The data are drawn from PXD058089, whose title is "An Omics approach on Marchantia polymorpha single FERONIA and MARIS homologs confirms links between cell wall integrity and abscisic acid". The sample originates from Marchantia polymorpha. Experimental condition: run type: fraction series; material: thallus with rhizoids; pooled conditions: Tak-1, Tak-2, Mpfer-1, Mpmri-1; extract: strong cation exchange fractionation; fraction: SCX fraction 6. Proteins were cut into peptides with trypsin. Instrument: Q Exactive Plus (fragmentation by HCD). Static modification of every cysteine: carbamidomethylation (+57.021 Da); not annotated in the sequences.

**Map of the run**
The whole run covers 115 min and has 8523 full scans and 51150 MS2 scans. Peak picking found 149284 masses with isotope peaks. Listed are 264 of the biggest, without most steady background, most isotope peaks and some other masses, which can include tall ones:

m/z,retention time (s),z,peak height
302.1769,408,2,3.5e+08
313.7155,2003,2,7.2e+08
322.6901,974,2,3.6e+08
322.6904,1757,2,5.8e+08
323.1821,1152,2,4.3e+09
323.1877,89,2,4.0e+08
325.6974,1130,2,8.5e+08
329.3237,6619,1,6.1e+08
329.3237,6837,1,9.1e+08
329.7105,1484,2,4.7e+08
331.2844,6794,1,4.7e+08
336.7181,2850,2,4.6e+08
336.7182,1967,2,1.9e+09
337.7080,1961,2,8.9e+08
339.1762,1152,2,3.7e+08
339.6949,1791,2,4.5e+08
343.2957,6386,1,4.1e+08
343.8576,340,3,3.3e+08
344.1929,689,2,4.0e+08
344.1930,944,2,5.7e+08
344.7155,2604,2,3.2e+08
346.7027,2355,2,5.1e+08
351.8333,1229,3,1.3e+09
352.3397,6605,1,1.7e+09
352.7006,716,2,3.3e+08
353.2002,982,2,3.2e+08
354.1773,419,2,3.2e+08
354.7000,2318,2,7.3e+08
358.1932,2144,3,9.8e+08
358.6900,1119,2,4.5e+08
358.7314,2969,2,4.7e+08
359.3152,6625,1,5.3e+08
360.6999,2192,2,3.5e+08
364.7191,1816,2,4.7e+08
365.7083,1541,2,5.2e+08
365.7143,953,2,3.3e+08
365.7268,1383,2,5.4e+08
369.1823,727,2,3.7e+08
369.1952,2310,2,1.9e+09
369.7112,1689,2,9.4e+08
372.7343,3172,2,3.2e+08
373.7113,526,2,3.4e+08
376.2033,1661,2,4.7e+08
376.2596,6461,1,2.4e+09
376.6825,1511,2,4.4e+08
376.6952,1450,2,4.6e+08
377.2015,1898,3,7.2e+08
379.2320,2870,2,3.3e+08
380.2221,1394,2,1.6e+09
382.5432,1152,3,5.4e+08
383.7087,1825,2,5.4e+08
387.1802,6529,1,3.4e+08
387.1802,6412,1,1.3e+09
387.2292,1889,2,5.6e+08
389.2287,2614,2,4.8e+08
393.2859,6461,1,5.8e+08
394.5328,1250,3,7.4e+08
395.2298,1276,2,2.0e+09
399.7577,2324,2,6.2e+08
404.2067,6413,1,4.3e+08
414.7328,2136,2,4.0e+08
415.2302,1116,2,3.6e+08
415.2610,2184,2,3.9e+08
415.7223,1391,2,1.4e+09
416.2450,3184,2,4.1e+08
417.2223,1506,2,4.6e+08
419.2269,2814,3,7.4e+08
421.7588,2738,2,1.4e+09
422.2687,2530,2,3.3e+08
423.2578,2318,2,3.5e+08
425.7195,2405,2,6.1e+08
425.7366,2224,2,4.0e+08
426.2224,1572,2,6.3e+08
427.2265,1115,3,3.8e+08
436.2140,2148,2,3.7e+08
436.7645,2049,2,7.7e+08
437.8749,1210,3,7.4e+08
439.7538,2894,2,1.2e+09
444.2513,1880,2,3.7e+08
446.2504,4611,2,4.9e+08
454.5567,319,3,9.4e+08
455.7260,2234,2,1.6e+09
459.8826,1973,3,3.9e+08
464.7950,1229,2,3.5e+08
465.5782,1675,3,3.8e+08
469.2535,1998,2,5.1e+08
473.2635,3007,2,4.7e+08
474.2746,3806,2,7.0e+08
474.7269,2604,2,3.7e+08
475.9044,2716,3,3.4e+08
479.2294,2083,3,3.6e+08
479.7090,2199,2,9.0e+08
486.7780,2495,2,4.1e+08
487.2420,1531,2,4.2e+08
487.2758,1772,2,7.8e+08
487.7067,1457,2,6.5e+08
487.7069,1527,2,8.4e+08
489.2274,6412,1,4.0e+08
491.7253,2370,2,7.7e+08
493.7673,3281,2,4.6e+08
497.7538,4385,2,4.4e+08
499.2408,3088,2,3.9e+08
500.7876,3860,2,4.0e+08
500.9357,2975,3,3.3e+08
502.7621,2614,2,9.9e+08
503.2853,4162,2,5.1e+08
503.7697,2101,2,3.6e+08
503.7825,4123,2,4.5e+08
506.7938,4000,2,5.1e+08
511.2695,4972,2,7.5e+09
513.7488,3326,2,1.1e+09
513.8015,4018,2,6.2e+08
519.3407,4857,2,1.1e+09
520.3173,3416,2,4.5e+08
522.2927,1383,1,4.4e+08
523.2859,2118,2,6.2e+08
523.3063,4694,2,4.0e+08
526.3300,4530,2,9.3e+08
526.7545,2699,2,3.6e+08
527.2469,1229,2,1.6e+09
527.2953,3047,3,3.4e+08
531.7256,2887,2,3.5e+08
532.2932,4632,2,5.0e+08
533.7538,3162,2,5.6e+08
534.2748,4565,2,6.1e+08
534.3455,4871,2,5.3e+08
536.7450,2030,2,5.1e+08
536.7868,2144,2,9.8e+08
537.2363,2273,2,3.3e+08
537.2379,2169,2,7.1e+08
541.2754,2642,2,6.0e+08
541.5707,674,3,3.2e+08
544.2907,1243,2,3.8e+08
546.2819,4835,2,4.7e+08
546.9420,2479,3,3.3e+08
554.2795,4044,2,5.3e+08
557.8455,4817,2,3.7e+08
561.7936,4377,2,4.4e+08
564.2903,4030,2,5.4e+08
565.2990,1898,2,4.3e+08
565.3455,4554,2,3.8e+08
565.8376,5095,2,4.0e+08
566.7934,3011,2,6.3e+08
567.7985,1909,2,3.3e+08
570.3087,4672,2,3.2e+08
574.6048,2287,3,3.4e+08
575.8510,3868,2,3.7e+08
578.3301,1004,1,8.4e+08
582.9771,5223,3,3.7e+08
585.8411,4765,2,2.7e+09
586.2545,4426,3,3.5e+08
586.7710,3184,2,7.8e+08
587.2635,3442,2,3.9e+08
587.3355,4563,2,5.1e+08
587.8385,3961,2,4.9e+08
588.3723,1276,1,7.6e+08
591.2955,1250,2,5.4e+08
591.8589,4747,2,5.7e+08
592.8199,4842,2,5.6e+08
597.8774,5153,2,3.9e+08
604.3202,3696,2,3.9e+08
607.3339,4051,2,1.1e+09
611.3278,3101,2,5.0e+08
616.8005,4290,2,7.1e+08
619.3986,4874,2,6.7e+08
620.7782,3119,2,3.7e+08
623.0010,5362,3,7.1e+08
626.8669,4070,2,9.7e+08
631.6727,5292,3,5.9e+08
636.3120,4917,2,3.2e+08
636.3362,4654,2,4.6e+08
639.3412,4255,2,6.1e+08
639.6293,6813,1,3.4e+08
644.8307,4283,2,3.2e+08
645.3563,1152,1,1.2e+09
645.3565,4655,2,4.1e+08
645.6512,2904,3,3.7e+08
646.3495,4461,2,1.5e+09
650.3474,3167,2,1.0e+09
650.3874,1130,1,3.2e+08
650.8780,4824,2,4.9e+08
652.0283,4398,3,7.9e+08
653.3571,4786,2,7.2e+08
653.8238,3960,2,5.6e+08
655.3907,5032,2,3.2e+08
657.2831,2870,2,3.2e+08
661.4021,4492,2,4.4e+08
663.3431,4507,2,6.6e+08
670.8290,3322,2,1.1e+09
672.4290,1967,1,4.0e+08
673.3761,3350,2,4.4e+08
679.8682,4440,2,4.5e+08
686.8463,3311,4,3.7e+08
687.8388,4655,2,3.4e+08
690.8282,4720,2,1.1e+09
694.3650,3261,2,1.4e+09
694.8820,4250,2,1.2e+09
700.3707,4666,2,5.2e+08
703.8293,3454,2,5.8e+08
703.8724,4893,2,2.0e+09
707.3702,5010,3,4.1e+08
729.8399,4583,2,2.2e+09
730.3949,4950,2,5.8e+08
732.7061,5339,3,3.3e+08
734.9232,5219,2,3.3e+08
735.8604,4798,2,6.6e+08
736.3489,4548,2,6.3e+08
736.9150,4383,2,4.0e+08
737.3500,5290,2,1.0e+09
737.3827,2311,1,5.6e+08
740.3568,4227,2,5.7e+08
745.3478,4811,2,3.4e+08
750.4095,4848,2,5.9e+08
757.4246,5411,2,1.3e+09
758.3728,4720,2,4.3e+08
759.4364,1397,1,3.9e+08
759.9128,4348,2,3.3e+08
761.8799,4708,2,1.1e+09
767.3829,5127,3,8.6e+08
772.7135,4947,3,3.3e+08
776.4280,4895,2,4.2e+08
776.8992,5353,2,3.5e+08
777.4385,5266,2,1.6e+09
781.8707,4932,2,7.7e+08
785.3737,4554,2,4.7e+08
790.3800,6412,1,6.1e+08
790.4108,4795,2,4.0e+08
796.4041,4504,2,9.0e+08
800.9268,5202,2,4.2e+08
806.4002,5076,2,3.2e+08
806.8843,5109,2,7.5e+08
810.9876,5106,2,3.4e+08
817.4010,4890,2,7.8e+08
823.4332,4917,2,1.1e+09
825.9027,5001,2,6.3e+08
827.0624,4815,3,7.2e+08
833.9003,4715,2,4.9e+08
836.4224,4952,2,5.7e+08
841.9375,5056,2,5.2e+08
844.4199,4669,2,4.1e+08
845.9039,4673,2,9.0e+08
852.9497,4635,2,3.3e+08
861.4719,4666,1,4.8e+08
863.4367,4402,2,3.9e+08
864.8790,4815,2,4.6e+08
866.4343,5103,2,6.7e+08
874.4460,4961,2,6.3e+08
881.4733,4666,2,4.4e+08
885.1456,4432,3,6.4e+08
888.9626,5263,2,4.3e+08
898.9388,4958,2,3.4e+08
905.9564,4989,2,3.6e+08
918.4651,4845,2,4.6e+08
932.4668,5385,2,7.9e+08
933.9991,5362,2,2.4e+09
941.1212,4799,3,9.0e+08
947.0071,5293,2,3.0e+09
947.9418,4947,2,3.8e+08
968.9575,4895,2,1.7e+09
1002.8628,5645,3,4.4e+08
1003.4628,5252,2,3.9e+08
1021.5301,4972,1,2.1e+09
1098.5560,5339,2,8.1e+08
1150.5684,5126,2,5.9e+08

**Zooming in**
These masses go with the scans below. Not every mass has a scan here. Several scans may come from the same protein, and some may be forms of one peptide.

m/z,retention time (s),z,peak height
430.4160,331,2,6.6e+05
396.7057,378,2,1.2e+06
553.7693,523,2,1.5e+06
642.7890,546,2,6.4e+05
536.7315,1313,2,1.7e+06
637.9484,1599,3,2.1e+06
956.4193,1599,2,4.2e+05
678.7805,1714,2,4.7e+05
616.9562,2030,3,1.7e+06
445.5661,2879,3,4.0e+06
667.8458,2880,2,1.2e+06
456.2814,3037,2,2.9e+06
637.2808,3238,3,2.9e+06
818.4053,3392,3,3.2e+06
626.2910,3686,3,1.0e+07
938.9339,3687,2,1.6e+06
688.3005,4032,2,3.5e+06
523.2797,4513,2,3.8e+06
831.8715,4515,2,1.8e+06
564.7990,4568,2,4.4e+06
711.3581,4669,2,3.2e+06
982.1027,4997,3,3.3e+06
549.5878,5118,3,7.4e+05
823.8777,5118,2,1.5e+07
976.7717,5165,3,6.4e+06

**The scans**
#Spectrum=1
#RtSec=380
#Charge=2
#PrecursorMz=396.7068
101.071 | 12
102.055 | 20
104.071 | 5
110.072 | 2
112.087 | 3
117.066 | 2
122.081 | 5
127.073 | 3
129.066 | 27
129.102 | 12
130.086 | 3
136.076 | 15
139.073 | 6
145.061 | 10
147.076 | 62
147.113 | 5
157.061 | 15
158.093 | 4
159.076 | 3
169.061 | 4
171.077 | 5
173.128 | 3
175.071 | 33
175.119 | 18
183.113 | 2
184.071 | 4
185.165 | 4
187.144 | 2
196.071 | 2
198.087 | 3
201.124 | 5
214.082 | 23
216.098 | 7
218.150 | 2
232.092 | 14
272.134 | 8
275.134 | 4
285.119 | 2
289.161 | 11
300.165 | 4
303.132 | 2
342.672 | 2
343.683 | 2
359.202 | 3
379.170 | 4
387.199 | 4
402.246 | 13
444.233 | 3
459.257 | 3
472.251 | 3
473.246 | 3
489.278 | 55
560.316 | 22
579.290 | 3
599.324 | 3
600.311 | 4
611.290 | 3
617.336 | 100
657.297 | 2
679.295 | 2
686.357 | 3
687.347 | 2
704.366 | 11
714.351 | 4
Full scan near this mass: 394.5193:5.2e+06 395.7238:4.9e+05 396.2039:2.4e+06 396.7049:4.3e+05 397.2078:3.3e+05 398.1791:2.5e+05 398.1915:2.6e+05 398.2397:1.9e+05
Suggested sequence: SSGASLNR as its M+1 isotope (prob. 0.99)
Protein: IST1-like protein (AXG93_2528s1700, A0A176WPP9)
Fragment assignments:
175.12	y1 +R
289.16	y2 +N
402.25	y3 +L
489.28	y4 +S
560.32	y5 +A
617.34	y6 +G
704.37	y7 +S
175.07	b2 +SS
232.09	b3 +G
303.13	b4 +A
158.09	y1-NH3
272.13	y2-NH3
472.25	y4-NH3
599.32	y6-H2O
600.31	y6-NH3
300.17	y6-H2O++
686.36	y7-H2O
687.35	y7-NH3
343.68	y7-H2O++
157.06	b2-H2O
214.08	b3-H2O
285.12	b4-H2O
147.08	a2
275.13	a4
387.20	precursor-H2O++
101.07	int. GA-CO
117.07	int. SG-CO
129.07	int. GA
145.06	int. SG
159.08	int. AS
173.13	int. SL-CO
183.11	int. SL-H2O
198.09	int. SGA-H2O
201.12	int. SL
216.10	int. SGA
112.09	Imm-R-NH3

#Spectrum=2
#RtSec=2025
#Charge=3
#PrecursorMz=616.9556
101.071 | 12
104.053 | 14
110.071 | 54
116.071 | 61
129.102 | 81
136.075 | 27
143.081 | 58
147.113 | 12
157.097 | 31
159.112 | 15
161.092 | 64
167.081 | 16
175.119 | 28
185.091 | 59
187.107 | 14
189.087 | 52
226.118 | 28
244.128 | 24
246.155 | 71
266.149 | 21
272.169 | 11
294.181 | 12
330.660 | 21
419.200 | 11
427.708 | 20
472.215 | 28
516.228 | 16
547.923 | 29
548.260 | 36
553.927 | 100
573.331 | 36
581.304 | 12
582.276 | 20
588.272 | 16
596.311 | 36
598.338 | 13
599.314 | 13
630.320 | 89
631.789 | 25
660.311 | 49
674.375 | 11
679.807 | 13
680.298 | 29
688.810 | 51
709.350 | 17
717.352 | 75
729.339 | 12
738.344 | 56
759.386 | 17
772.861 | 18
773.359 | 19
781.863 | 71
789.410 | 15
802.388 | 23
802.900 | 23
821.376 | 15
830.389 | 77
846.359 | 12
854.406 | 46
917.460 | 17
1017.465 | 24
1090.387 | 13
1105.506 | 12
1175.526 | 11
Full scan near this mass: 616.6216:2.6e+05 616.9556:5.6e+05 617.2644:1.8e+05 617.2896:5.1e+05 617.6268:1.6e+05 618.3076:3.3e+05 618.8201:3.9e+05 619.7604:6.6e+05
Suggested sequence: STPSVNSSAYHSPETQR as its M+1 isotope (prob. 0.99)
Protein: IST1-like protein (AXG93_2528s1700, A0A176WPP9)
Fragment assignments:
175.12	y1 +R
630.32	y5
717.35	y6 +S
854.41	y7 +H
427.71	y7++
1017.47	y8 +Y
1175.53	y10 +SA
588.27	y10++
631.79	y11++ +S
688.81	y12++ +N
738.34	y13++ +V
781.86	y14++ +S
830.39	y15++ +P
553.93	y15+++
189.09	b2 +ST
419.20	y7-NH3++
679.81	y12-H2O++
680.30	y12-NH3++
729.34	y13-H2O++
772.86	y14-H2O++
821.38	y15-H2O++
161.09	a2
157.10	int. PS-CO
159.11	int. SV-CO
167.08	int. PS-H2O
185.09	int. PS
187.11	int. SV
101.07	Imm-Q
110.07	Imm-H
136.08	Imm-Y
773.36	y14-H2O++ M+1

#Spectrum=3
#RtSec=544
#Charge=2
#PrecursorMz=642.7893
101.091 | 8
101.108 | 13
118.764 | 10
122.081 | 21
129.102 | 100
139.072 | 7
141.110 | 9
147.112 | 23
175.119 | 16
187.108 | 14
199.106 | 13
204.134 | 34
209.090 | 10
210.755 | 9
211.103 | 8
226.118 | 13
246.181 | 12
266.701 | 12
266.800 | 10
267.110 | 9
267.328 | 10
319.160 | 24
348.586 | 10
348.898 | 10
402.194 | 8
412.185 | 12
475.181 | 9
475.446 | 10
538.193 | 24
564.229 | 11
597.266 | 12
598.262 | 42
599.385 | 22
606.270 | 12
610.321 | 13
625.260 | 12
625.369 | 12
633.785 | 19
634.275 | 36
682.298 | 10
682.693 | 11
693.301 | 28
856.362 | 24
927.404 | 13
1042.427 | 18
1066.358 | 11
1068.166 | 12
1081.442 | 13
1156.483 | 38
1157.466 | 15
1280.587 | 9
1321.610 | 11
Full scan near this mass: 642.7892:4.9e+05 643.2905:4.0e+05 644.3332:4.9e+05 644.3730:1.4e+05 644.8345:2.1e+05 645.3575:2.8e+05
Suggested sequence: KNDAYSSAEDGK (prob. 0.99)
Protein: Uncharacterized protein (AXG93_4625s1090, A0A176VU92)
Fragment assignments:
147.11	y1 +K
204.13	y2 +G
319.16	y3 +D
606.27	y6 +SAE
693.30	y7 +S
856.36	y8 +Y
927.40	y9 +A
1042.43	y10 +D
1156.48	y11 +N
1081.44	b10
129.10	y1-H2O
187.11	y2-NH3
226.12	b2-NH3
412.19	b4-NH3
101.11	a1
633.79	precursor-H2O++
634.28	precursor-NH3++

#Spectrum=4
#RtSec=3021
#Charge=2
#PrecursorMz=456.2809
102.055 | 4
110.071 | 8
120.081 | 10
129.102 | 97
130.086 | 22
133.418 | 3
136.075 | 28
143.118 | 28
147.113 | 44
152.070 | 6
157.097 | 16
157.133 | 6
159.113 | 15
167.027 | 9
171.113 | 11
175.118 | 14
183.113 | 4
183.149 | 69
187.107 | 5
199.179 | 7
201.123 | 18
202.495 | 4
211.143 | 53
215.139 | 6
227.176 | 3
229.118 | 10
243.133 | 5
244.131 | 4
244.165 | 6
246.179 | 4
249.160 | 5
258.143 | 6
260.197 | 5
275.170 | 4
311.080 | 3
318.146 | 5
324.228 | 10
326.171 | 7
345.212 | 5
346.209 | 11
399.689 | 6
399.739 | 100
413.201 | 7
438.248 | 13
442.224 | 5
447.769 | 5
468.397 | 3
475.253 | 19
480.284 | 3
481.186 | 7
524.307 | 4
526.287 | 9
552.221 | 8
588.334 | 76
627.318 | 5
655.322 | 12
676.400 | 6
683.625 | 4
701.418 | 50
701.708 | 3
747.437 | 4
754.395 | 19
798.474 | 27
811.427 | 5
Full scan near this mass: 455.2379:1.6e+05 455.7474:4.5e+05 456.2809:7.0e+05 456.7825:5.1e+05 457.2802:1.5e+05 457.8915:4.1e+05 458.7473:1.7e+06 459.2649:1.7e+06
Suggested sequence: LPIIEAQK (prob. 0.99)
Protein: IST1-like protein (AXG93_2528s1700, A0A176WPP9)
Fragment assignments:
147.11	y1 +K
275.17	y2 +Q
346.21	y3 +A
475.25	y4 +E
588.33	y5 +I
701.42	y6 +I
798.47	y7 +P
399.74	y7++
211.14	b2 +LP
324.23	b3 +I
129.10	y1-H2O
130.09	y1-NH3
258.14	y2-NH3
747.44	b7-H2O
183.15	a2
447.77	precursor-NH3++
199.18	int. II-CO
215.14	int. IE-CO
227.18	int. II
243.13	int. IE
524.31	int. PIIEA
102.06	Imm-E

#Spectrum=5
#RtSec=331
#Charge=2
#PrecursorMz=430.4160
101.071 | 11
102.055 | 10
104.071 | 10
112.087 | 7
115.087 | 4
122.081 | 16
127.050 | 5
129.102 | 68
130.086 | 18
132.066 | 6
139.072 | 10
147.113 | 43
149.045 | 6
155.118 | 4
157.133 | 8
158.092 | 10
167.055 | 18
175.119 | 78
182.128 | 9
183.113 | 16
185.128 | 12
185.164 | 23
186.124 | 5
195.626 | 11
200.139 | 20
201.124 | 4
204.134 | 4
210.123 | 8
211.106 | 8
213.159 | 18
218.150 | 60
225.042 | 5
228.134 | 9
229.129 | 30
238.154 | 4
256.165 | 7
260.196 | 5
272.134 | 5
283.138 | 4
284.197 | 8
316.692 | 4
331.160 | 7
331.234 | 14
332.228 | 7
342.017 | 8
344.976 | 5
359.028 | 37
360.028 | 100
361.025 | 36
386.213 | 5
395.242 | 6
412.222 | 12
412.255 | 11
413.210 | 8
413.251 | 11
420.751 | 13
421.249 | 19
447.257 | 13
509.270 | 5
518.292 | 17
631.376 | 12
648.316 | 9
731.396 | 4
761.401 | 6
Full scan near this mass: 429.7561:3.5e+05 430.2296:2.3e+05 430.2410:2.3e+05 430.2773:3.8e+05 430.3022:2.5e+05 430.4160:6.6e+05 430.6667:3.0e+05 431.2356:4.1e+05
Suggested sequence: none found

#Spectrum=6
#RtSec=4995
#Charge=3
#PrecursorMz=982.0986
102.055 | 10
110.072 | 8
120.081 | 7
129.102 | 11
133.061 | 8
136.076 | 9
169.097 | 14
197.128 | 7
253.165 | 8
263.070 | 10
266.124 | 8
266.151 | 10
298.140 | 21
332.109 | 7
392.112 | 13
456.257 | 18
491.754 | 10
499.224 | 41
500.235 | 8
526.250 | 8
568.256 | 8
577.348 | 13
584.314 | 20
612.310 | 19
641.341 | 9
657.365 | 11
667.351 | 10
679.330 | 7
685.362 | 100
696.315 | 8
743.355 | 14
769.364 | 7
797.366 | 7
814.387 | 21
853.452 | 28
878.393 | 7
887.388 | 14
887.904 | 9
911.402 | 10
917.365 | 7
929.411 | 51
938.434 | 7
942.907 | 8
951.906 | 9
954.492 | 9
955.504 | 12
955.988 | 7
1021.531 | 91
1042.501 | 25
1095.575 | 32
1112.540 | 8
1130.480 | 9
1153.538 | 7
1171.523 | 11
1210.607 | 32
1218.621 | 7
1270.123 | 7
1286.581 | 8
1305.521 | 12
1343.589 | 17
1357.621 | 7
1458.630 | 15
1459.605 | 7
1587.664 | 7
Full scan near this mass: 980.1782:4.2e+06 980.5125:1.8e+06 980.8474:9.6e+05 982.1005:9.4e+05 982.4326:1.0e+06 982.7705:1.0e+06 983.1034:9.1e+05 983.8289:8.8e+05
Suggested sequence: LRADQTPAELDM[Oxidation]EDGDEIDAMLHQTGG (prob. 0.99)
Protein: Small ubiquitin-related modifier (AXG93_4324s1380, A0A176W1D5)
Fragment assignments:
133.06	y2 +GG
499.22	y5 +HQT
612.31	y6 +L
743.36	y7 +M
814.39	y8 +A
929.41	y9 +D
1042.50	y10 +I
1171.52	y11 +E
1286.58	y12 +D
1343.59	y13 +G
1458.63	y14 +D
1587.66	y15 +E
1130.48	y21++
456.26	b4
584.31	b5 +Q
685.36	b6 +T
853.45	b8 +PA
491.75	b9++ +E
1095.58	b10 +L
1210.61	b11 +D
1357.62	b12 +M[Oxidation]
679.33	b12++
887.39	b16++
951.91	b17++ +E
298.14	y6-NH3++
797.37	y8-NH3
911.40	y9-H2O
1153.54	y11-H2O
253.17	b2-NH3
667.35	b6-H2O
878.39	b16-H2O++
942.91	b17-H2O++
657.37	a6
169.10	int. PA
263.07	int. DM[Oxidation]
266.12	int. HQ
392.11	int. DM[Oxidation]E
526.25	int. PAELD
102.06	Imm-E
110.07	Imm-H

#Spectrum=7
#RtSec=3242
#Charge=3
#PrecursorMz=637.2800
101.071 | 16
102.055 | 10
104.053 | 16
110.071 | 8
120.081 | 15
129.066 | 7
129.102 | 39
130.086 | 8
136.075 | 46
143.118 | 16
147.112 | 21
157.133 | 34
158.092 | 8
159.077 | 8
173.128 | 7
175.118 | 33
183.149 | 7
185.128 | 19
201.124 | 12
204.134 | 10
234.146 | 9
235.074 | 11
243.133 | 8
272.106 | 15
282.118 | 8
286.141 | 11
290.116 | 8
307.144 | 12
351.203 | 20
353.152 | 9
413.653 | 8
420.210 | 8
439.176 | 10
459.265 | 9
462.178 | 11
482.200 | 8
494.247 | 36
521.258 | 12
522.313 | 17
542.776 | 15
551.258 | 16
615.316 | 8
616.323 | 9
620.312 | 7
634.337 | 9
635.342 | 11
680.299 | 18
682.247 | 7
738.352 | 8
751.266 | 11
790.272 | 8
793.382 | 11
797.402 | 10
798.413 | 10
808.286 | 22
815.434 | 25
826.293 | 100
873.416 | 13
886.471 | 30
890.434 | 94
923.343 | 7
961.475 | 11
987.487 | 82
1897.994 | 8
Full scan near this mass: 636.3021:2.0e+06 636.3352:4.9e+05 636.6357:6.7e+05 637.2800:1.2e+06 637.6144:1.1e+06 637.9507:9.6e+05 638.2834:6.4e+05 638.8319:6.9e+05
Suggested sequence: SGHAEGDDGPPPIEFNDR (prob. 0.99)
Protein: Uncharacterized protein (AXG93_4625s1090, A0A176VU92)
Fragment assignments:
175.12	y1 +R
551.26	y4 +FND
680.30	y5 +E
793.38	y6 +I
890.43	y7 +P
987.49	y8 +P
494.25	y8++
542.78	y9++ +P
282.12	b3 +SGH
353.15	b4 +A
482.20	b5 +E
826.29	b9
413.65	b9++
923.34	b10 +P
462.18	b10++
158.09	y1-NH3
873.42	y7-NH3
751.27	b8-H2O
808.29	b9-H2O
243.13	int. IE
102.06	Imm-E
110.07	Imm-H
120.08	Imm-F
Probable co-eluting peptide: M[Oxidation]KEGQQDIYYITGESK, 3+, precursor 635.97. Ions: y1 147.11, y2 234.15, y4 420.21, y5 521.26, y6 634.34, y7 797.40

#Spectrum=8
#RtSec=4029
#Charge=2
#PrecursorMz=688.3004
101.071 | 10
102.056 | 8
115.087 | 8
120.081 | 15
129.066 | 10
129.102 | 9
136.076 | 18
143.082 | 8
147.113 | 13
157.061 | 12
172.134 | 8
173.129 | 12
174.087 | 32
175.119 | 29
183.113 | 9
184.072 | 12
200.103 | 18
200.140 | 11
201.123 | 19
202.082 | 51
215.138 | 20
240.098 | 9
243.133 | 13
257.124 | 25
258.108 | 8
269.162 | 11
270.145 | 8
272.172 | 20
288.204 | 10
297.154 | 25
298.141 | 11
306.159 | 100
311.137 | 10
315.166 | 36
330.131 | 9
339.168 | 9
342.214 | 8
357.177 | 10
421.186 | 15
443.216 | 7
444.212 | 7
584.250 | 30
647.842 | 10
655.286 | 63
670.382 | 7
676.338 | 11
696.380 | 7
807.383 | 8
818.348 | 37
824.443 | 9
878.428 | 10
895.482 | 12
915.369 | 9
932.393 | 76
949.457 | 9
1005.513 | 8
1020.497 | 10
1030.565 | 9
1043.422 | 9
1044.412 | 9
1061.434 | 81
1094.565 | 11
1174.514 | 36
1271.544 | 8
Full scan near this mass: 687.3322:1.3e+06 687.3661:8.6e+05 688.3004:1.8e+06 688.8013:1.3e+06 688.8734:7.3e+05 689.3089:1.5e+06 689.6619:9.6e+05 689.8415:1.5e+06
Suggested sequence: NSLENFAYDM[Oxidation]R (prob. 0.99)
Protein: Uncharacterized protein (AXG93_163s1280, A0A176VEY1)
Fragment assignments:
175.12	y1 +R
818.35	y6
932.39	y7 +N
1061.43	y8 +E
1174.51	y9 +L
202.08	b2 +NS
315.17	b3 +L
444.21	b4 +E
915.37	y7-NH3
1043.42	y8-H2O
1044.41	y8-NH3
184.07	b2-H2O
297.15	b3-H2O
298.14	b3-NH3
174.09	a2
173.13	int. SL-CO
183.11	int. SL-H2O
201.12	int. SL
215.14	int. LE-CO
243.13	int. LE
339.17	int. LEN-H2O
357.18	int. LEN
102.06	Imm-E
120.08	Imm-F
136.08	Imm-Y

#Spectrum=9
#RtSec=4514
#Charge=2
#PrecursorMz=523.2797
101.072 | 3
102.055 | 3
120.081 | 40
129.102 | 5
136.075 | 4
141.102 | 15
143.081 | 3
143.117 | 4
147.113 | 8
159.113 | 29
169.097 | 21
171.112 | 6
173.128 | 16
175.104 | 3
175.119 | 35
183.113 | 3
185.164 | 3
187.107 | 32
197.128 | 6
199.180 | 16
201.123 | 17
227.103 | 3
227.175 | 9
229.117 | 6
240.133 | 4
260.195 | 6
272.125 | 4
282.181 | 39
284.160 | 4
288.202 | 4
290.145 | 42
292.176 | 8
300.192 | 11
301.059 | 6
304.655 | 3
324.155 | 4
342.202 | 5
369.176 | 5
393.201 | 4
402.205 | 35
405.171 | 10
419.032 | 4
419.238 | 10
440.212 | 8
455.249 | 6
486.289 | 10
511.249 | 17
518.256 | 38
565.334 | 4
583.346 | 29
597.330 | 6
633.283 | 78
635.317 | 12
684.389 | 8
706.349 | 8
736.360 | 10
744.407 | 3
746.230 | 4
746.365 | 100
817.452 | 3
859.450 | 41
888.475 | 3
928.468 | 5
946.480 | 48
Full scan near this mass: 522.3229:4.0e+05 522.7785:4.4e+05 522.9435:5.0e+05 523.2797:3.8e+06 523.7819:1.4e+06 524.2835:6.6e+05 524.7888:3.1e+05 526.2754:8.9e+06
Suggested sequence: VSILDLDDR (prob. 0.99)
Protein: Uncharacterized protein (AXG93_685s1040, A0A176WI53)
Fragment assignments:
175.12	y1 +R
290.15	y2 +D
405.17	y3 +D
518.26	y4 +L
633.28	y5 +D
746.37	y6 +L
859.45	y7 +I
946.48	y8 +S
187.11	b2 +VS
300.19	b3 +I
928.47	y8-H2O
169.10	b2-H2O
282.18	b3-H2O
159.11	a2
173.13	int. SI-CO
183.11	int. SI-H2O
199.18	int. IL-CO
201.12	int. SI
227.18	int. IL
229.12	int. LD
342.20	int. ILD

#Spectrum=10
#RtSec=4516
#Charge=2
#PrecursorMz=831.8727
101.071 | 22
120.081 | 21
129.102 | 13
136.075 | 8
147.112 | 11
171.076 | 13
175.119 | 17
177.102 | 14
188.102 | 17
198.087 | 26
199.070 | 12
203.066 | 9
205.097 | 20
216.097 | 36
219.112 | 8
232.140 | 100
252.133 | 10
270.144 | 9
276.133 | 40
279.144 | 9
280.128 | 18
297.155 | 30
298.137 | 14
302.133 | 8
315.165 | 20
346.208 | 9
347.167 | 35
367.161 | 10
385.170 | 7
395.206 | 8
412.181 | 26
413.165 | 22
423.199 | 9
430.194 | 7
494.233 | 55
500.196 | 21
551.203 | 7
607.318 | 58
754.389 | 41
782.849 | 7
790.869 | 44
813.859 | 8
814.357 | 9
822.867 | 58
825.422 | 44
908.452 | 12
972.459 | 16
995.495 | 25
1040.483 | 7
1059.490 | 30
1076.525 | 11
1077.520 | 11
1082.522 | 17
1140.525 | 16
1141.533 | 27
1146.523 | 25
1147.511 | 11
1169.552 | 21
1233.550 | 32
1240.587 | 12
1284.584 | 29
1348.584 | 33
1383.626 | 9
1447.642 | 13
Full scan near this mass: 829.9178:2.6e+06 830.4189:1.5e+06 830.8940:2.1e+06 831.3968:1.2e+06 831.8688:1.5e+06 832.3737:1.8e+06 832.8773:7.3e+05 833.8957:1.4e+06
Suggested sequence: QSVDSSSM[Oxidation]AFLFDGR (prob. 0.99)
Protein: Small ubiquitin-related modifier (AXG93_4324s1380, A0A176W1D5)
Fragment assignments:
175.12	y1 +R
232.14	y2 +G
347.17	y3 +D
494.23	y4 +F
607.32	y5 +L
754.39	y6 +F
825.42	y7 +A
972.46	y8 +M[Oxidation]
1059.49	y9 +S
1146.52	y10 +S
1233.55	y11 +S
1348.58	y12 +D
1447.64	y13 +V
216.10	b2 +QS
315.17	b3 +V
430.19	b4 +D
995.50	y9-CH4SO
1082.52	y10-CH4SO
1169.55	y11-CH4SO
1284.58	y12-CH4SO
198.09	b2-H2O
199.07	b2-NH3
297.16	b3-H2O
298.14	b3-NH3
412.18	b4-H2O
413.17	b4-NH3
500.20	b5-NH3
101.07	a1
188.10	a2
822.87	precursor-H2O++
203.07	int. DS
219.11	int. AF
302.13	int. SVD
120.08	Imm-F

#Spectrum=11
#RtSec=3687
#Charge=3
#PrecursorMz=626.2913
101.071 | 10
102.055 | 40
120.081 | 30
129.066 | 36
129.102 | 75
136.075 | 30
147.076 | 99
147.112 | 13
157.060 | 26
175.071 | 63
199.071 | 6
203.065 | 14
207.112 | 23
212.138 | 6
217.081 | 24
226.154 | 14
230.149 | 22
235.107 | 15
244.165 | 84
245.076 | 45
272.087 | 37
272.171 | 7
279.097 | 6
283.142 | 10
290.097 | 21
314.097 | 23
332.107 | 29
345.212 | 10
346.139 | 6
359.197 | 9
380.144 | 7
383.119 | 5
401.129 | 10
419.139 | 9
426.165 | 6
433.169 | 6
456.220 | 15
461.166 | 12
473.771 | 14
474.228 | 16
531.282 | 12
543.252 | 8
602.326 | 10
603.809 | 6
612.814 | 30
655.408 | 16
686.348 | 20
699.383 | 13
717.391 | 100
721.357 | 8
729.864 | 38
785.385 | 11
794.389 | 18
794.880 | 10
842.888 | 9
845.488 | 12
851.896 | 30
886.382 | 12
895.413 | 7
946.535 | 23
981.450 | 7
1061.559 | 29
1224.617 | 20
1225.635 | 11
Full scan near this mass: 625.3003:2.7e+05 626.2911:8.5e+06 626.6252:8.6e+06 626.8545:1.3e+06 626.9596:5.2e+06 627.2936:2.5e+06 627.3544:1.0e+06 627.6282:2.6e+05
Suggested sequence: SSDESFYDTKPGFATPK (prob. 0.99)
Protein: IST1-like protein (AXG93_2528s1700, A0A176WPP9)
Fragment assignments:
147.11	y1 +K
244.17	y2 +P
345.21	y3 +T
717.39	y7
359.20	y7++
845.49	y8 +K
946.54	y9 +T
473.77	y9++
1061.56	y10 +D
531.28	y10++
1224.62	y11 +Y
612.81	y11++
686.35	y12++ +F
729.86	y13++ +S
794.39	y14++ +E
851.90	y15++ +D
895.41	y16++ +S
175.07	b2 +SS
290.10	b3 +D
419.14	b4 +E
129.10	y1-H2O
226.15	y2-H2O
602.33	y6-H2O
699.38	y7-H2O
603.81	y11-H2O++
721.36	y13-NH3++
785.39	y14-H2O++
842.89	y15-H2O++
157.06	b2-H2O
272.09	b3-H2O
401.13	b4-H2O
147.08	a2
199.07	int. ES-H2O
203.07	int. SD
207.11	int. SF-CO
212.14	int. TK-H2O
217.08	int. ES
230.15	int. TK
235.11	int. SF
245.08	int. DE
279.10	int. YD
314.10	int. SDE-H2O
332.11	int. SDE
380.14	int. YDT
426.17	int. FYD
102.06	Imm-E
120.08	Imm-F
136.08	Imm-Y

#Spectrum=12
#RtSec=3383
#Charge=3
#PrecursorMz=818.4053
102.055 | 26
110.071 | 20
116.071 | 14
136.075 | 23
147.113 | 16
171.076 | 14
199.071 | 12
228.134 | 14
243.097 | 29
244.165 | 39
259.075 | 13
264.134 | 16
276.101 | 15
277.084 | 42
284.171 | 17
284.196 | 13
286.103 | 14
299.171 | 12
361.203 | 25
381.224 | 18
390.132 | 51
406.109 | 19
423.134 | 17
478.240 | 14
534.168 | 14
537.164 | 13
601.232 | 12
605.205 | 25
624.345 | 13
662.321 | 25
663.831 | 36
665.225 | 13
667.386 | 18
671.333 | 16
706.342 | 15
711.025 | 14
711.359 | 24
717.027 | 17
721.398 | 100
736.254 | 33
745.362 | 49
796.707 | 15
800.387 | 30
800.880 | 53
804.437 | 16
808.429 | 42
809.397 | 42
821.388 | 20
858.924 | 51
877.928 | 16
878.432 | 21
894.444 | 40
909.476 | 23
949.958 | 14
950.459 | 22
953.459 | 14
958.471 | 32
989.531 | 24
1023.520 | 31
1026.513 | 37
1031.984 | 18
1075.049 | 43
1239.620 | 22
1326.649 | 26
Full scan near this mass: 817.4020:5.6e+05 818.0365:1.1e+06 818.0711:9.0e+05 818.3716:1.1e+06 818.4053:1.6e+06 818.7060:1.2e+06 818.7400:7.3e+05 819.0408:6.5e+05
Suggested sequence: ESSPPSILTGSASGSANTSPGSVHPK as its M+1 isotope (prob. 0.99)
Protein: IST1-like protein (AXG93_2528s1700, A0A176WPP9)
Fragment assignments:
147.11	y1 +K
244.17	y2 +P
381.22	y3 +H
624.35	y6 +GSV
721.40	y7 +P
361.20	y7++
808.43	y8 +S
909.48	y9 +T
1023.52	y10 +N
821.39	y18++
877.93	y19++ +L
1026.51	y22++ +PSI
1075.05	y23++ +P
199.07	b2-H2O
286.10	b3-H2O
102.06	a1
478.24	int. PGSVH
110.07	Imm-H
878.43	y19++ M+1

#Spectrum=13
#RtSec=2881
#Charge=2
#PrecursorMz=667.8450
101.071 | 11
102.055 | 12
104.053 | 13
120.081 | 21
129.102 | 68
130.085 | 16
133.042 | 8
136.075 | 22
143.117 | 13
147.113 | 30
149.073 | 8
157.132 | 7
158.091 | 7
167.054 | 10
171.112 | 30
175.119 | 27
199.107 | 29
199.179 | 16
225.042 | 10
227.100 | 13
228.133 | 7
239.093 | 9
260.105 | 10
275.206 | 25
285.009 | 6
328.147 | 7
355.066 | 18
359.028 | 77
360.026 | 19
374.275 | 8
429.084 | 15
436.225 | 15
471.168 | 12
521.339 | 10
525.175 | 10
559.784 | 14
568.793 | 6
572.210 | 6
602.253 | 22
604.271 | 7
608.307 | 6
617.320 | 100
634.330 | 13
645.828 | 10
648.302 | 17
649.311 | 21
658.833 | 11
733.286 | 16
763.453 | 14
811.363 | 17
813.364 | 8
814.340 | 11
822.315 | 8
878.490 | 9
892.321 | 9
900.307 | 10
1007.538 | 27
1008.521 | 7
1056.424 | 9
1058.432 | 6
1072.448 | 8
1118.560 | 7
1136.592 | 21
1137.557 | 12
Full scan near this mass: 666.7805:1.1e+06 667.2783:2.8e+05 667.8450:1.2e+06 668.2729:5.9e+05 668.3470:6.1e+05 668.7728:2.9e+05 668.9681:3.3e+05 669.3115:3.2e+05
Suggested sequence: TPEEDELFVKK (prob. 0.99)
Protein: IST1-like protein (AXG93_2528s1700, A0A176WPP9)
Fragment assignments:
147.11	y1 +K
275.21	y2 +K
374.28	y3 +V
521.34	y4 +F
878.49	y7 +DEL
1007.54	y8 +E
1136.59	y9 +E
568.79	y9++
617.32	y10++ +P
199.11	b2 +TP
328.15	b3 +E
572.21	b5 +ED
814.34	b7 +EL
129.10	y1-H2O
130.09	y1-NH3
1118.56	y9-H2O
559.78	y9-H2O++
608.31	y10-H2O++
171.11	a2
658.83	precursor-H2O++
471.17	int. PEED
102.06	Imm-E
120.08	Imm-F

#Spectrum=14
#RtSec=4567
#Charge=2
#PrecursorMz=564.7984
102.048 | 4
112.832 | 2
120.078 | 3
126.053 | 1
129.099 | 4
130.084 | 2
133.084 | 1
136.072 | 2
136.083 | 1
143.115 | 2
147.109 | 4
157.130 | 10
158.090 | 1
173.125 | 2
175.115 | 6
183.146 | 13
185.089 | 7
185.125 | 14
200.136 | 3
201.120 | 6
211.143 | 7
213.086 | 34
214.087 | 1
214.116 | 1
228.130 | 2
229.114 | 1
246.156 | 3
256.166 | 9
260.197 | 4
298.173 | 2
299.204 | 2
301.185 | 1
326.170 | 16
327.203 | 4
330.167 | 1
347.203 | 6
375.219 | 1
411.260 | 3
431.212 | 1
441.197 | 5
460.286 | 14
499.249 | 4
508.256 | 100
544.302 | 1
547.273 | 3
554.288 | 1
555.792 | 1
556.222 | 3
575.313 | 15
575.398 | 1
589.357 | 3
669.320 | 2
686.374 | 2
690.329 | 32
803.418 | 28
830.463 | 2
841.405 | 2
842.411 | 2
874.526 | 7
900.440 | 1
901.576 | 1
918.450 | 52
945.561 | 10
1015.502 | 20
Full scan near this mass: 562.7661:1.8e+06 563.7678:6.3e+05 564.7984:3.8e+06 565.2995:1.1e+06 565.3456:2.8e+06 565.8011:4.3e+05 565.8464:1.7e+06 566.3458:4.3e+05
Suggested sequence: LPDIDDLTAR (prob. 0.99)
Protein: IST1-like protein (AXG93_2528s1700, A0A176WPP9)
Fragment assignments:
246.16	y2 +AR
347.20	y3 +T
460.29	y4 +L
575.31	y5 +D
803.42	y7 +ID
918.45	y8 +D
1015.50	y9 +P
508.26	y9++
211.14	b2 +LP
326.17	b3 +D
158.09	y1-NH3
900.44	y8-H2O
499.25	y9-H2O++
298.17	a3
555.79	precursor-H2O++
213.09	int. PD
330.17	int. DLT
441.20	int. PDID
556.22	int. PDIDD
Probable co-eluting peptide: LAAAITTLDIK, 2+, precursor 565.35. Ions: b3 256.17, y2 260.20, b4 327.20, y5 589.36, y8 874.53, y9 945.56

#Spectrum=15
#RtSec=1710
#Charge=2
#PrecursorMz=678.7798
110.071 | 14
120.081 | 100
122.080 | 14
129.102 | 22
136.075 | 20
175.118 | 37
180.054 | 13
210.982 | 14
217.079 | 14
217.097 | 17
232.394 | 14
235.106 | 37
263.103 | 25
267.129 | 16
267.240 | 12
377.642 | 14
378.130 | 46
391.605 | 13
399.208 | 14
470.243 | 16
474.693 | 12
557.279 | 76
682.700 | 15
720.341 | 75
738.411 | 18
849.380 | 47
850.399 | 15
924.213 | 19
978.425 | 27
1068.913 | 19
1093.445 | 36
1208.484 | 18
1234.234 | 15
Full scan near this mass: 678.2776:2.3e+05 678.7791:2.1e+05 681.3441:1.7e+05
Suggested sequence: FDDEEYSASHR as its M+1 isotope (prob. 0.99)
Protein: IST1-like protein (AXG93_2528s1700, A0A176WPP9)
Fragment assignments:
175.12	y1 +R
399.21	y3 +SH
470.24	y4 +A
557.28	y5 +S
720.34	y6 +Y
849.38	y7 +E
978.43	y8 +E
1093.45	y9 +D
1208.48	y10 +D
263.10	b2 +FD
378.13	b3 +D
235.11	a2
110.07	Imm-H
120.08	Imm-F
136.08	Imm-Y

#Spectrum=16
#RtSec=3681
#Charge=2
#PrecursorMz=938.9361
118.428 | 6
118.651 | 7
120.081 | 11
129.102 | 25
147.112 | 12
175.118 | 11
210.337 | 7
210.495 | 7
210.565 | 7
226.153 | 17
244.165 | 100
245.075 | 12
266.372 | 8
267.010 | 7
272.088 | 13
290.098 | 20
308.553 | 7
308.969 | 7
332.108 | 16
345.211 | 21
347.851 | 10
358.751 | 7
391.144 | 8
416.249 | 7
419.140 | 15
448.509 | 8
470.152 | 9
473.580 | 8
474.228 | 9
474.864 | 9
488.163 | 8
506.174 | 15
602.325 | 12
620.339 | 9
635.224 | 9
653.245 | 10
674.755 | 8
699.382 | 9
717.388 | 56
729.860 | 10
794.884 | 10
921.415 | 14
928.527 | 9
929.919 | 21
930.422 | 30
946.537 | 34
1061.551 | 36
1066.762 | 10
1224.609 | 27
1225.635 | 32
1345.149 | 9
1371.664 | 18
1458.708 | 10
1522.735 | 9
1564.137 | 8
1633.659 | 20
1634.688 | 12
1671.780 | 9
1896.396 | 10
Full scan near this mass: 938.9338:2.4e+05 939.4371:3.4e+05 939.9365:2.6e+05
The same neutral mass as scan 11, at another charge and at about the same time. Shared peaks include that scan's y1, y2, y3, y7, y9, y10, y11 and y13++.
Suggested sequence: SSDESFYDTKPGFATPK (prob. 0.99)
Protein: IST1-like protein (AXG93_2528s1700, A0A176WPP9)
Fragment assignments:
147.11	y1 +K
244.17	y2 +P
345.21	y3 +T
416.25	y4 +A
620.34	y6 +GF
717.39	y7 +P
946.54	y9 +TK
1061.55	y10 +D
1224.61	y11 +Y
1458.71	y13 +SF
729.86	y13++
290.10	b3 +SSD
419.14	b4 +E
506.17	b5 +S
653.25	b6 +F
129.10	y1-H2O
226.15	y2-H2O
602.33	y6-H2O
699.38	y7-H2O
928.53	y9-H2O
272.09	b3-H2O
488.16	b5-H2O
635.22	b6-H2O
391.14	a4
929.92	precursor-H2O++
930.42	precursor-NH3++
245.08	int. DE
332.11	int. SDE
120.08	Imm-F

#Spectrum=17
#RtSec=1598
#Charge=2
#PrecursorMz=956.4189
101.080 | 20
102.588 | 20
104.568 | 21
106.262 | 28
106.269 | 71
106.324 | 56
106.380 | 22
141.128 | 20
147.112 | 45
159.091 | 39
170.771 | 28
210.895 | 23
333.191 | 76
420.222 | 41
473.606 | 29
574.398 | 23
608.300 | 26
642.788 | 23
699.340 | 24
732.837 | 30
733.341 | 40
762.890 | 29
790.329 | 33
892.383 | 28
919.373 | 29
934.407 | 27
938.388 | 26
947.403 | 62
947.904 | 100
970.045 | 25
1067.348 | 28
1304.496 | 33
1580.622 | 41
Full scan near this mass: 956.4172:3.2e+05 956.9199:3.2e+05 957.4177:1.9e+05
Suggested sequence: TSSGDRADEQQESTSWK (prob. 0.90)
Protein: IST1-like protein (AXG93_2528s1700, A0A176WPP9)
Fragment assignments:
147.11	y1 +K
333.19	y2 +W
420.22	y3 +S
608.30	y5 +ST
732.84	y12++
790.33	b8
919.37	b9 +E
947.40	precursor-H2O++
947.90	precursor-NH3++
159.09	Imm-W
733.34	y12++ M+1

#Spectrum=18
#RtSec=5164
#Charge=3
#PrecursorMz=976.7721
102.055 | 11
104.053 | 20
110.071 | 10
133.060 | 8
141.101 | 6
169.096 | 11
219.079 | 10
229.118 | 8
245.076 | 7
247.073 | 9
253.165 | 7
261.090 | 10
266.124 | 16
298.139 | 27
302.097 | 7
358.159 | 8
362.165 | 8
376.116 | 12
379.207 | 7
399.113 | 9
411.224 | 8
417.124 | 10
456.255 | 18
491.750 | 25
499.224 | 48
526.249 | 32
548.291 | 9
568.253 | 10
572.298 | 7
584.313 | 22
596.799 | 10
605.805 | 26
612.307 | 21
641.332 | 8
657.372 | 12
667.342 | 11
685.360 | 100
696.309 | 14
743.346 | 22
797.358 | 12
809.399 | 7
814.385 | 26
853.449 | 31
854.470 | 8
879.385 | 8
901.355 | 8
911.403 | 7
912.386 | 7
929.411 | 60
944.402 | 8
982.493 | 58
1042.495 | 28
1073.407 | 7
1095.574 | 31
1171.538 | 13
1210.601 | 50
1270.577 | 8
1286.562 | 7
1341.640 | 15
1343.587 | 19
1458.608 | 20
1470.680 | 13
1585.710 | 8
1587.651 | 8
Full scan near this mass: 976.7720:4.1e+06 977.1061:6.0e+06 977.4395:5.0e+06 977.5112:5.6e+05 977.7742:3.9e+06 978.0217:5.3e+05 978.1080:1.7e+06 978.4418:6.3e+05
Against scan 6, this peptide measures about 15.98 Da lighter. The peaks in common include scan 6's y8, y9, y10, y11, y12, y13, y14 and y15. Moved by the same mass, divided by the ion's charge: that scan's b12 to 1341.64, b16++ to 879.39.
Suggested sequence: LRADQTPAELDMEDGDEIDAMLHQTGG (prob. 0.99)
Protein: Small ubiquitin-related modifier (AXG93_4324s1380, A0A176W1D5)
Fragment assignments:
133.06	y2 +GG
362.17	y4 +QT
499.22	y5 +H
612.31	y6 +L
743.35	y7 +M
814.39	y8 +A
929.41	y9 +D
1042.50	y10 +I
1171.54	y11 +E
1286.56	y12 +D
1343.59	y13 +G
1458.61	y14 +D
1587.65	y15 +E
456.26	b4
584.31	b5 +Q
685.36	b6 +T
853.45	b8 +PA
982.49	b9 +E
491.75	b9++
1095.57	b10 +L
548.29	b10++
1210.60	b11 +D
605.81	b11++
1341.64	b12 +M
1470.68	b13 +E
1585.71	b14 +D
879.39	b16++ +GD
797.36	y8-NH3
911.40	y9-H2O
912.39	y9-NH3
253.17	b2-NH3
596.80	b11-H2O++
141.10	int. PA-CO
169.10	int. PA
219.08	int. DM-CO
229.12	int. LD
245.08	int. ED
247.07	int. DM
261.09	int. ME
266.12	int. HQ
298.14	int. PAE
302.10	int. EDG
358.16	int. ELD
376.12	int. DME
379.21	int. LHQ
411.22	int. PAEL
417.12	int. EDGD
526.25	int. PAELD
102.06	Imm-E
104.05	Imm-M
110.07	Imm-H

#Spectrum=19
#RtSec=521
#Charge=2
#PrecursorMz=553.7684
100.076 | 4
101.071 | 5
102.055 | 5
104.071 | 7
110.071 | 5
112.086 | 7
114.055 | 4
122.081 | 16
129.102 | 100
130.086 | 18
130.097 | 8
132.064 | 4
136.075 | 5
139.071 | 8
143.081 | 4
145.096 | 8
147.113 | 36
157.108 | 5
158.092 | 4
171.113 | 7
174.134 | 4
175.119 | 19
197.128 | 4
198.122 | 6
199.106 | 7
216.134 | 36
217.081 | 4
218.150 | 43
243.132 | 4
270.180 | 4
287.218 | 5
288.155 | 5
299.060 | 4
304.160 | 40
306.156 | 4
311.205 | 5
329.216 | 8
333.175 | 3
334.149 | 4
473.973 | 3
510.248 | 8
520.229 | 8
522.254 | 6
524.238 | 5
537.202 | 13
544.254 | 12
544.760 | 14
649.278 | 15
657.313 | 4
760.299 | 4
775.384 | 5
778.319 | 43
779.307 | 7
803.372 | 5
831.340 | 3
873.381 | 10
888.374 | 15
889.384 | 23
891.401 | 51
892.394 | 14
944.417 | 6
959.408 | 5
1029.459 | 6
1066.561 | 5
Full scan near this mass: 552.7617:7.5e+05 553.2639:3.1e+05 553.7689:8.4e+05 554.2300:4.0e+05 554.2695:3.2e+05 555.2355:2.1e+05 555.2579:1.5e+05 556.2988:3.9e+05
Suggested sequence: SKIEETDER (prob. 0.99)
Protein: Uncharacterized protein (AXG93_4625s1090, A0A176VU92)
Fragment assignments:
175.12	y1 +R
304.16	y2 +E
520.23	y4 +TD
649.28	y5 +E
778.32	y6 +E
891.40	y7 +I
510.25	y8++ +K
216.13	b2 +SK
329.22	b3 +I
803.37	b7
157.11	y1-H2O
158.09	y1-NH3
760.30	y6-H2O
873.38	y7-H2O
198.12	b2-H2O
199.11	b2-NH3
311.21	b3-H2O
775.38	a7
544.76	precursor-H2O++
102.06	Imm-E
112.09	Imm-R-NH3

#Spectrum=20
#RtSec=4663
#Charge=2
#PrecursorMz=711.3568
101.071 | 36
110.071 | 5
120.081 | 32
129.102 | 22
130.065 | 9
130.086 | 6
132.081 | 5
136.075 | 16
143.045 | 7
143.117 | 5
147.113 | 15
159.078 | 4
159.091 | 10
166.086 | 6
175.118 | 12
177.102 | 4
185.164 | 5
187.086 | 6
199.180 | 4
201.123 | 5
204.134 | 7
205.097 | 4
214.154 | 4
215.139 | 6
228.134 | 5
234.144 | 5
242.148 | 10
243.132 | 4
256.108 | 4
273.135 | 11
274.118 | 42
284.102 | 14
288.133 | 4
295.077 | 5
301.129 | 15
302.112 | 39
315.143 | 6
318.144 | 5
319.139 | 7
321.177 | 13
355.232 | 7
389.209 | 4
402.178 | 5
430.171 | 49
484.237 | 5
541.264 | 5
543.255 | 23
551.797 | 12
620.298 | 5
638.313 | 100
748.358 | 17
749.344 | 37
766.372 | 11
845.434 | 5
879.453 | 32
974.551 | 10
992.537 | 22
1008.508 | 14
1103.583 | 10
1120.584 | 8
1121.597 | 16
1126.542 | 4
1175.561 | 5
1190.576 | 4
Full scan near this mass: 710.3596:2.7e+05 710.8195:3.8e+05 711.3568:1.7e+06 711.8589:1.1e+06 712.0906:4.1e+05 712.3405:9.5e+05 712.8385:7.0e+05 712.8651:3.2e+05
Suggested sequence: DWQLIQPGYSSK (prob. 0.99)
Protein: Uncharacterized protein (AXG93_685s1040, A0A176WI53)
Fragment assignments:
147.11	y1 +K
234.14	y2 +S
321.18	y3 +S
484.24	y4 +Y
541.26	y5 +G
638.31	y6 +P
766.37	y7 +Q
879.45	y8 +I
992.54	y9 +L
302.11	b2 +DW
430.17	b3 +Q
543.26	b4 +L
129.10	y1-H2O
130.09	y1-NH3
620.30	y6-H2O
748.36	y7-H2O
749.34	y7-NH3
551.80	y10-H2O++
284.10	b2-H2O
274.12	a2
402.18	a3
214.15	int. QL-CO
242.15	int. QL
315.14	int. WQ
318.14	int. PGY
355.23	int. QLI
101.07	Imm-Q
136.08	Imm-Y
159.09	Imm-W

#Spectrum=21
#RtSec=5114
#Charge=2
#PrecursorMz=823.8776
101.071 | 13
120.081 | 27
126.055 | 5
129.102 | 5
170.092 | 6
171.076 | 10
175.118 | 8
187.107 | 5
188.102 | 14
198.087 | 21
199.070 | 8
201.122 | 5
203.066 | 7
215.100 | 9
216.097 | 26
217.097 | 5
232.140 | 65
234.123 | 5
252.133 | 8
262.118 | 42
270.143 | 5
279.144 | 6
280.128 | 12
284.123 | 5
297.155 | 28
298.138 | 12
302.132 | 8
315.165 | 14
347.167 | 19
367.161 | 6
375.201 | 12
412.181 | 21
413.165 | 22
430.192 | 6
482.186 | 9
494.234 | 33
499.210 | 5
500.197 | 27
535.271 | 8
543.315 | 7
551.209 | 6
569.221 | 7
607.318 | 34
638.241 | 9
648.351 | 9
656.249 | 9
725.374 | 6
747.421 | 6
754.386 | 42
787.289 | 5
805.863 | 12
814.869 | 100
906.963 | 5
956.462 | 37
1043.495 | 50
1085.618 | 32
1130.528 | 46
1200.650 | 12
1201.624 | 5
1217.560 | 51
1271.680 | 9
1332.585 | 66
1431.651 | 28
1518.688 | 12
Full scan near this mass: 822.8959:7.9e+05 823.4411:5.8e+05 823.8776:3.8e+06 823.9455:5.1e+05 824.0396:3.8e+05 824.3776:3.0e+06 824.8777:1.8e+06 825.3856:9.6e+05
Against scan 10, the neutral mass is about 15.99 Da lighter. The peaks in common include scan 10's b3, b4, y1, y2, y3, y4, y5 and y6. Moved by the same mass: scan 10's y8 to 956.46, y9 to 1043.50, y10 to 1130.53, y11 to 1217.56, y12 to 1332.59.
Suggested sequence: QSVDSSSMAFLFDGR (prob. 0.99)
Protein: Small ubiquitin-related modifier (AXG93_4324s1380, A0A176W1D5)
Fragment assignments:
175.12	y1 +R
232.14	y2 +G
347.17	y3 +D
494.23	y4 +F
607.32	y5 +L
754.39	y6 +F
956.46	y8 +MA
1043.50	y9 +S
1130.53	y10 +S
1217.56	y11 +S
1332.59	y12 +D
1431.65	y13 +V
1518.69	y14 +S
216.10	b2 +QS
315.17	b3 +V
430.19	b4 +D
198.09	b2-H2O
199.07	b2-NH3
297.16	b3-H2O
298.14	b3-NH3
412.18	b4-H2O
413.17	b4-NH3
499.21	b5-H2O
500.20	b5-NH3
101.07	a1
188.10	a2
814.87	precursor-H2O++
187.11	int. SV
203.07	int. DS
215.10	int. VD
284.12	int. SVD-H2O
302.13	int. SVD
120.08	Imm-F

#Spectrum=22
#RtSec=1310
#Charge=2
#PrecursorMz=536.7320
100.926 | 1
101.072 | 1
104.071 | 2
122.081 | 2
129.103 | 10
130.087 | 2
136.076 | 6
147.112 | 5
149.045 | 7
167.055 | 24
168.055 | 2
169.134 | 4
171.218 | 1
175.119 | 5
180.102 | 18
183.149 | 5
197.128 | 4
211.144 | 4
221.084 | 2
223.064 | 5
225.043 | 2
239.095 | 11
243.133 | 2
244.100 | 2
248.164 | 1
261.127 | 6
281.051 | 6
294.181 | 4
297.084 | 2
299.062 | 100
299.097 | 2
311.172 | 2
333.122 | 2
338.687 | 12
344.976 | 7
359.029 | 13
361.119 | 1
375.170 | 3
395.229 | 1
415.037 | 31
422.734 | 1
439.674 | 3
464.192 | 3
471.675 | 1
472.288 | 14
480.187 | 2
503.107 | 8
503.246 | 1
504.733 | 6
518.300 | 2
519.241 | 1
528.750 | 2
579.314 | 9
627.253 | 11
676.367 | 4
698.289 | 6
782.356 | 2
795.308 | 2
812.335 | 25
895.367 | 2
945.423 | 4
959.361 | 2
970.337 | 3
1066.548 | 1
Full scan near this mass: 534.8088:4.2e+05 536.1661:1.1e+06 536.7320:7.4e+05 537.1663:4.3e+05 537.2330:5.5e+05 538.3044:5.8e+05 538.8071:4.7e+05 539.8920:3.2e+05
Suggested sequence: LM[Oxidation]NAYCER (prob. 0.99)
Protein: Small ubiquitin-related modifier (AXG93_4324s1380, A0A176W1D5)
Fragment assignments:
175.12	y1 +R
464.19	y3 +CE
627.25	y4 +Y
698.29	y5 +A
812.34	y6 +N
959.36	y7 +M[Oxidation]
480.19	y7++
261.13	b2 +LM[Oxidation]
375.17	b3 +N
795.31	y6-NH3
895.37	y7-CH4SO
471.68	y7-NH3++
197.13	b2-CH4SO
311.17	b3-CH4SO
504.73	precursor-CH4SO++
136.08	Imm-Y

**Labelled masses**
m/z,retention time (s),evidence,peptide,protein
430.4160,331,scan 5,not assigned,-
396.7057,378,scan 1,SSGASLNR as its M+1 isotope,IST1-like protein (A0A176WPP9)
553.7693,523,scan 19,SKIEETDER,Uncharacterized protein (A0A176VU92)
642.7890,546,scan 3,KNDAYSSAEDGK,Uncharacterized protein (A0A176VU92)
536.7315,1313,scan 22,LM[Oxidation]NAYCER,Small ubiquitin-related modifier (A0A176W1D5)
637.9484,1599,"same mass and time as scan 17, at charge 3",TSSGDRADEQQESTSWK,IST1-like protein (A0A176WPP9)
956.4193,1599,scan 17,TSSGDRADEQQESTSWK,IST1-like protein (A0A176WPP9)
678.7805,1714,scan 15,FDDEEYSASHR as its M+1 isotope,IST1-like protein (A0A176WPP9)
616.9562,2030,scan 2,STPSVNSSAYHSPETQR as its M+1 isotope,IST1-like protein (A0A176WPP9)
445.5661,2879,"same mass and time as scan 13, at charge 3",TPEEDELFVKK,IST1-like protein (A0A176WPP9)
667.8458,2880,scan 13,TPEEDELFVKK,IST1-like protein (A0A176WPP9)
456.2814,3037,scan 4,LPIIEAQK,IST1-like protein (A0A176WPP9)
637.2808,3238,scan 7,SGHAEGDDGPPPIEFNDR,Uncharacterized protein (A0A176VU92)
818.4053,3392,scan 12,ESSPPSILTGSASGSANTSPGSVHPK as its M+1 isotope,IST1-like protein (A0A176WPP9)
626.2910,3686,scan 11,SSDESFYDTKPGFATPK,IST1-like protein (A0A176WPP9)
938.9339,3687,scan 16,SSDESFYDTKPGFATPK,IST1-like protein (A0A176WPP9)
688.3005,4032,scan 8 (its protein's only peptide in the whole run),NSLENFAYDM[Oxidation]R,Uncharacterized protein (A0A176VEY1) (rests on one peptide)
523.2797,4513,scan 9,VSILDLDDR,Uncharacterized protein (A0A176WI53)
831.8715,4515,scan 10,QSVDSSSM[Oxidation]AFLFDGR,Small ubiquitin-related modifier (A0A176W1D5)
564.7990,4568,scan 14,LPDIDDLTAR,IST1-like protein (A0A176WPP9)
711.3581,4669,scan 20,DWQLIQPGYSSK,Uncharacterized protein (A0A176WI53)
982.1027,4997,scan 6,LRADQTPAELDM[Oxidation]EDGDEIDAMLHQTGG,Small ubiquitin-related modifier (A0A176W1D5)
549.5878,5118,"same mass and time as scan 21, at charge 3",QSVDSSSMAFLFDGR,Small ubiquitin-related modifier (A0A176W1D5)
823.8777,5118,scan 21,QSVDSSSMAFLFDGR,Small ubiquitin-related modifier (A0A176W1D5)
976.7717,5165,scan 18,LRADQTPAELDMEDGDEIDAMLHQTGG,Small ubiquitin-related modifier (A0A176W1D5)

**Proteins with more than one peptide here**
- Scans 1, 2, 4, 11, 12, 13, 14, 15, 16 and 17: 9 peptides of IST1-like protein (AXG93_2528s1700, A0A176WPP9). These scans cover residues 148-155, 509-516, 594-610, 713-740, 784-794 and 919-971 of its 980 residues.
- Scans 3, 7 and 19: 3 peptides of Uncharacterized protein (AXG93_4625s1090, A0A176VU92). These scans cover residues 137-145, 187-204 and 250-261 of its 292 residues.
- Scans 6, 10, 18, 21 and 22: 3 peptides of Small ubiquitin-related modifier (AXG93_4324s1380, A0A176W1D5). These scans cover residues 54-76 and 78-104 of its 108 residues.
- Scans 9 and 20: 2 peptides of Uncharacterized protein (AXG93_685s1040, A0A176WI53). These scans cover residues 169-177 and 272-283 of its 690 residues.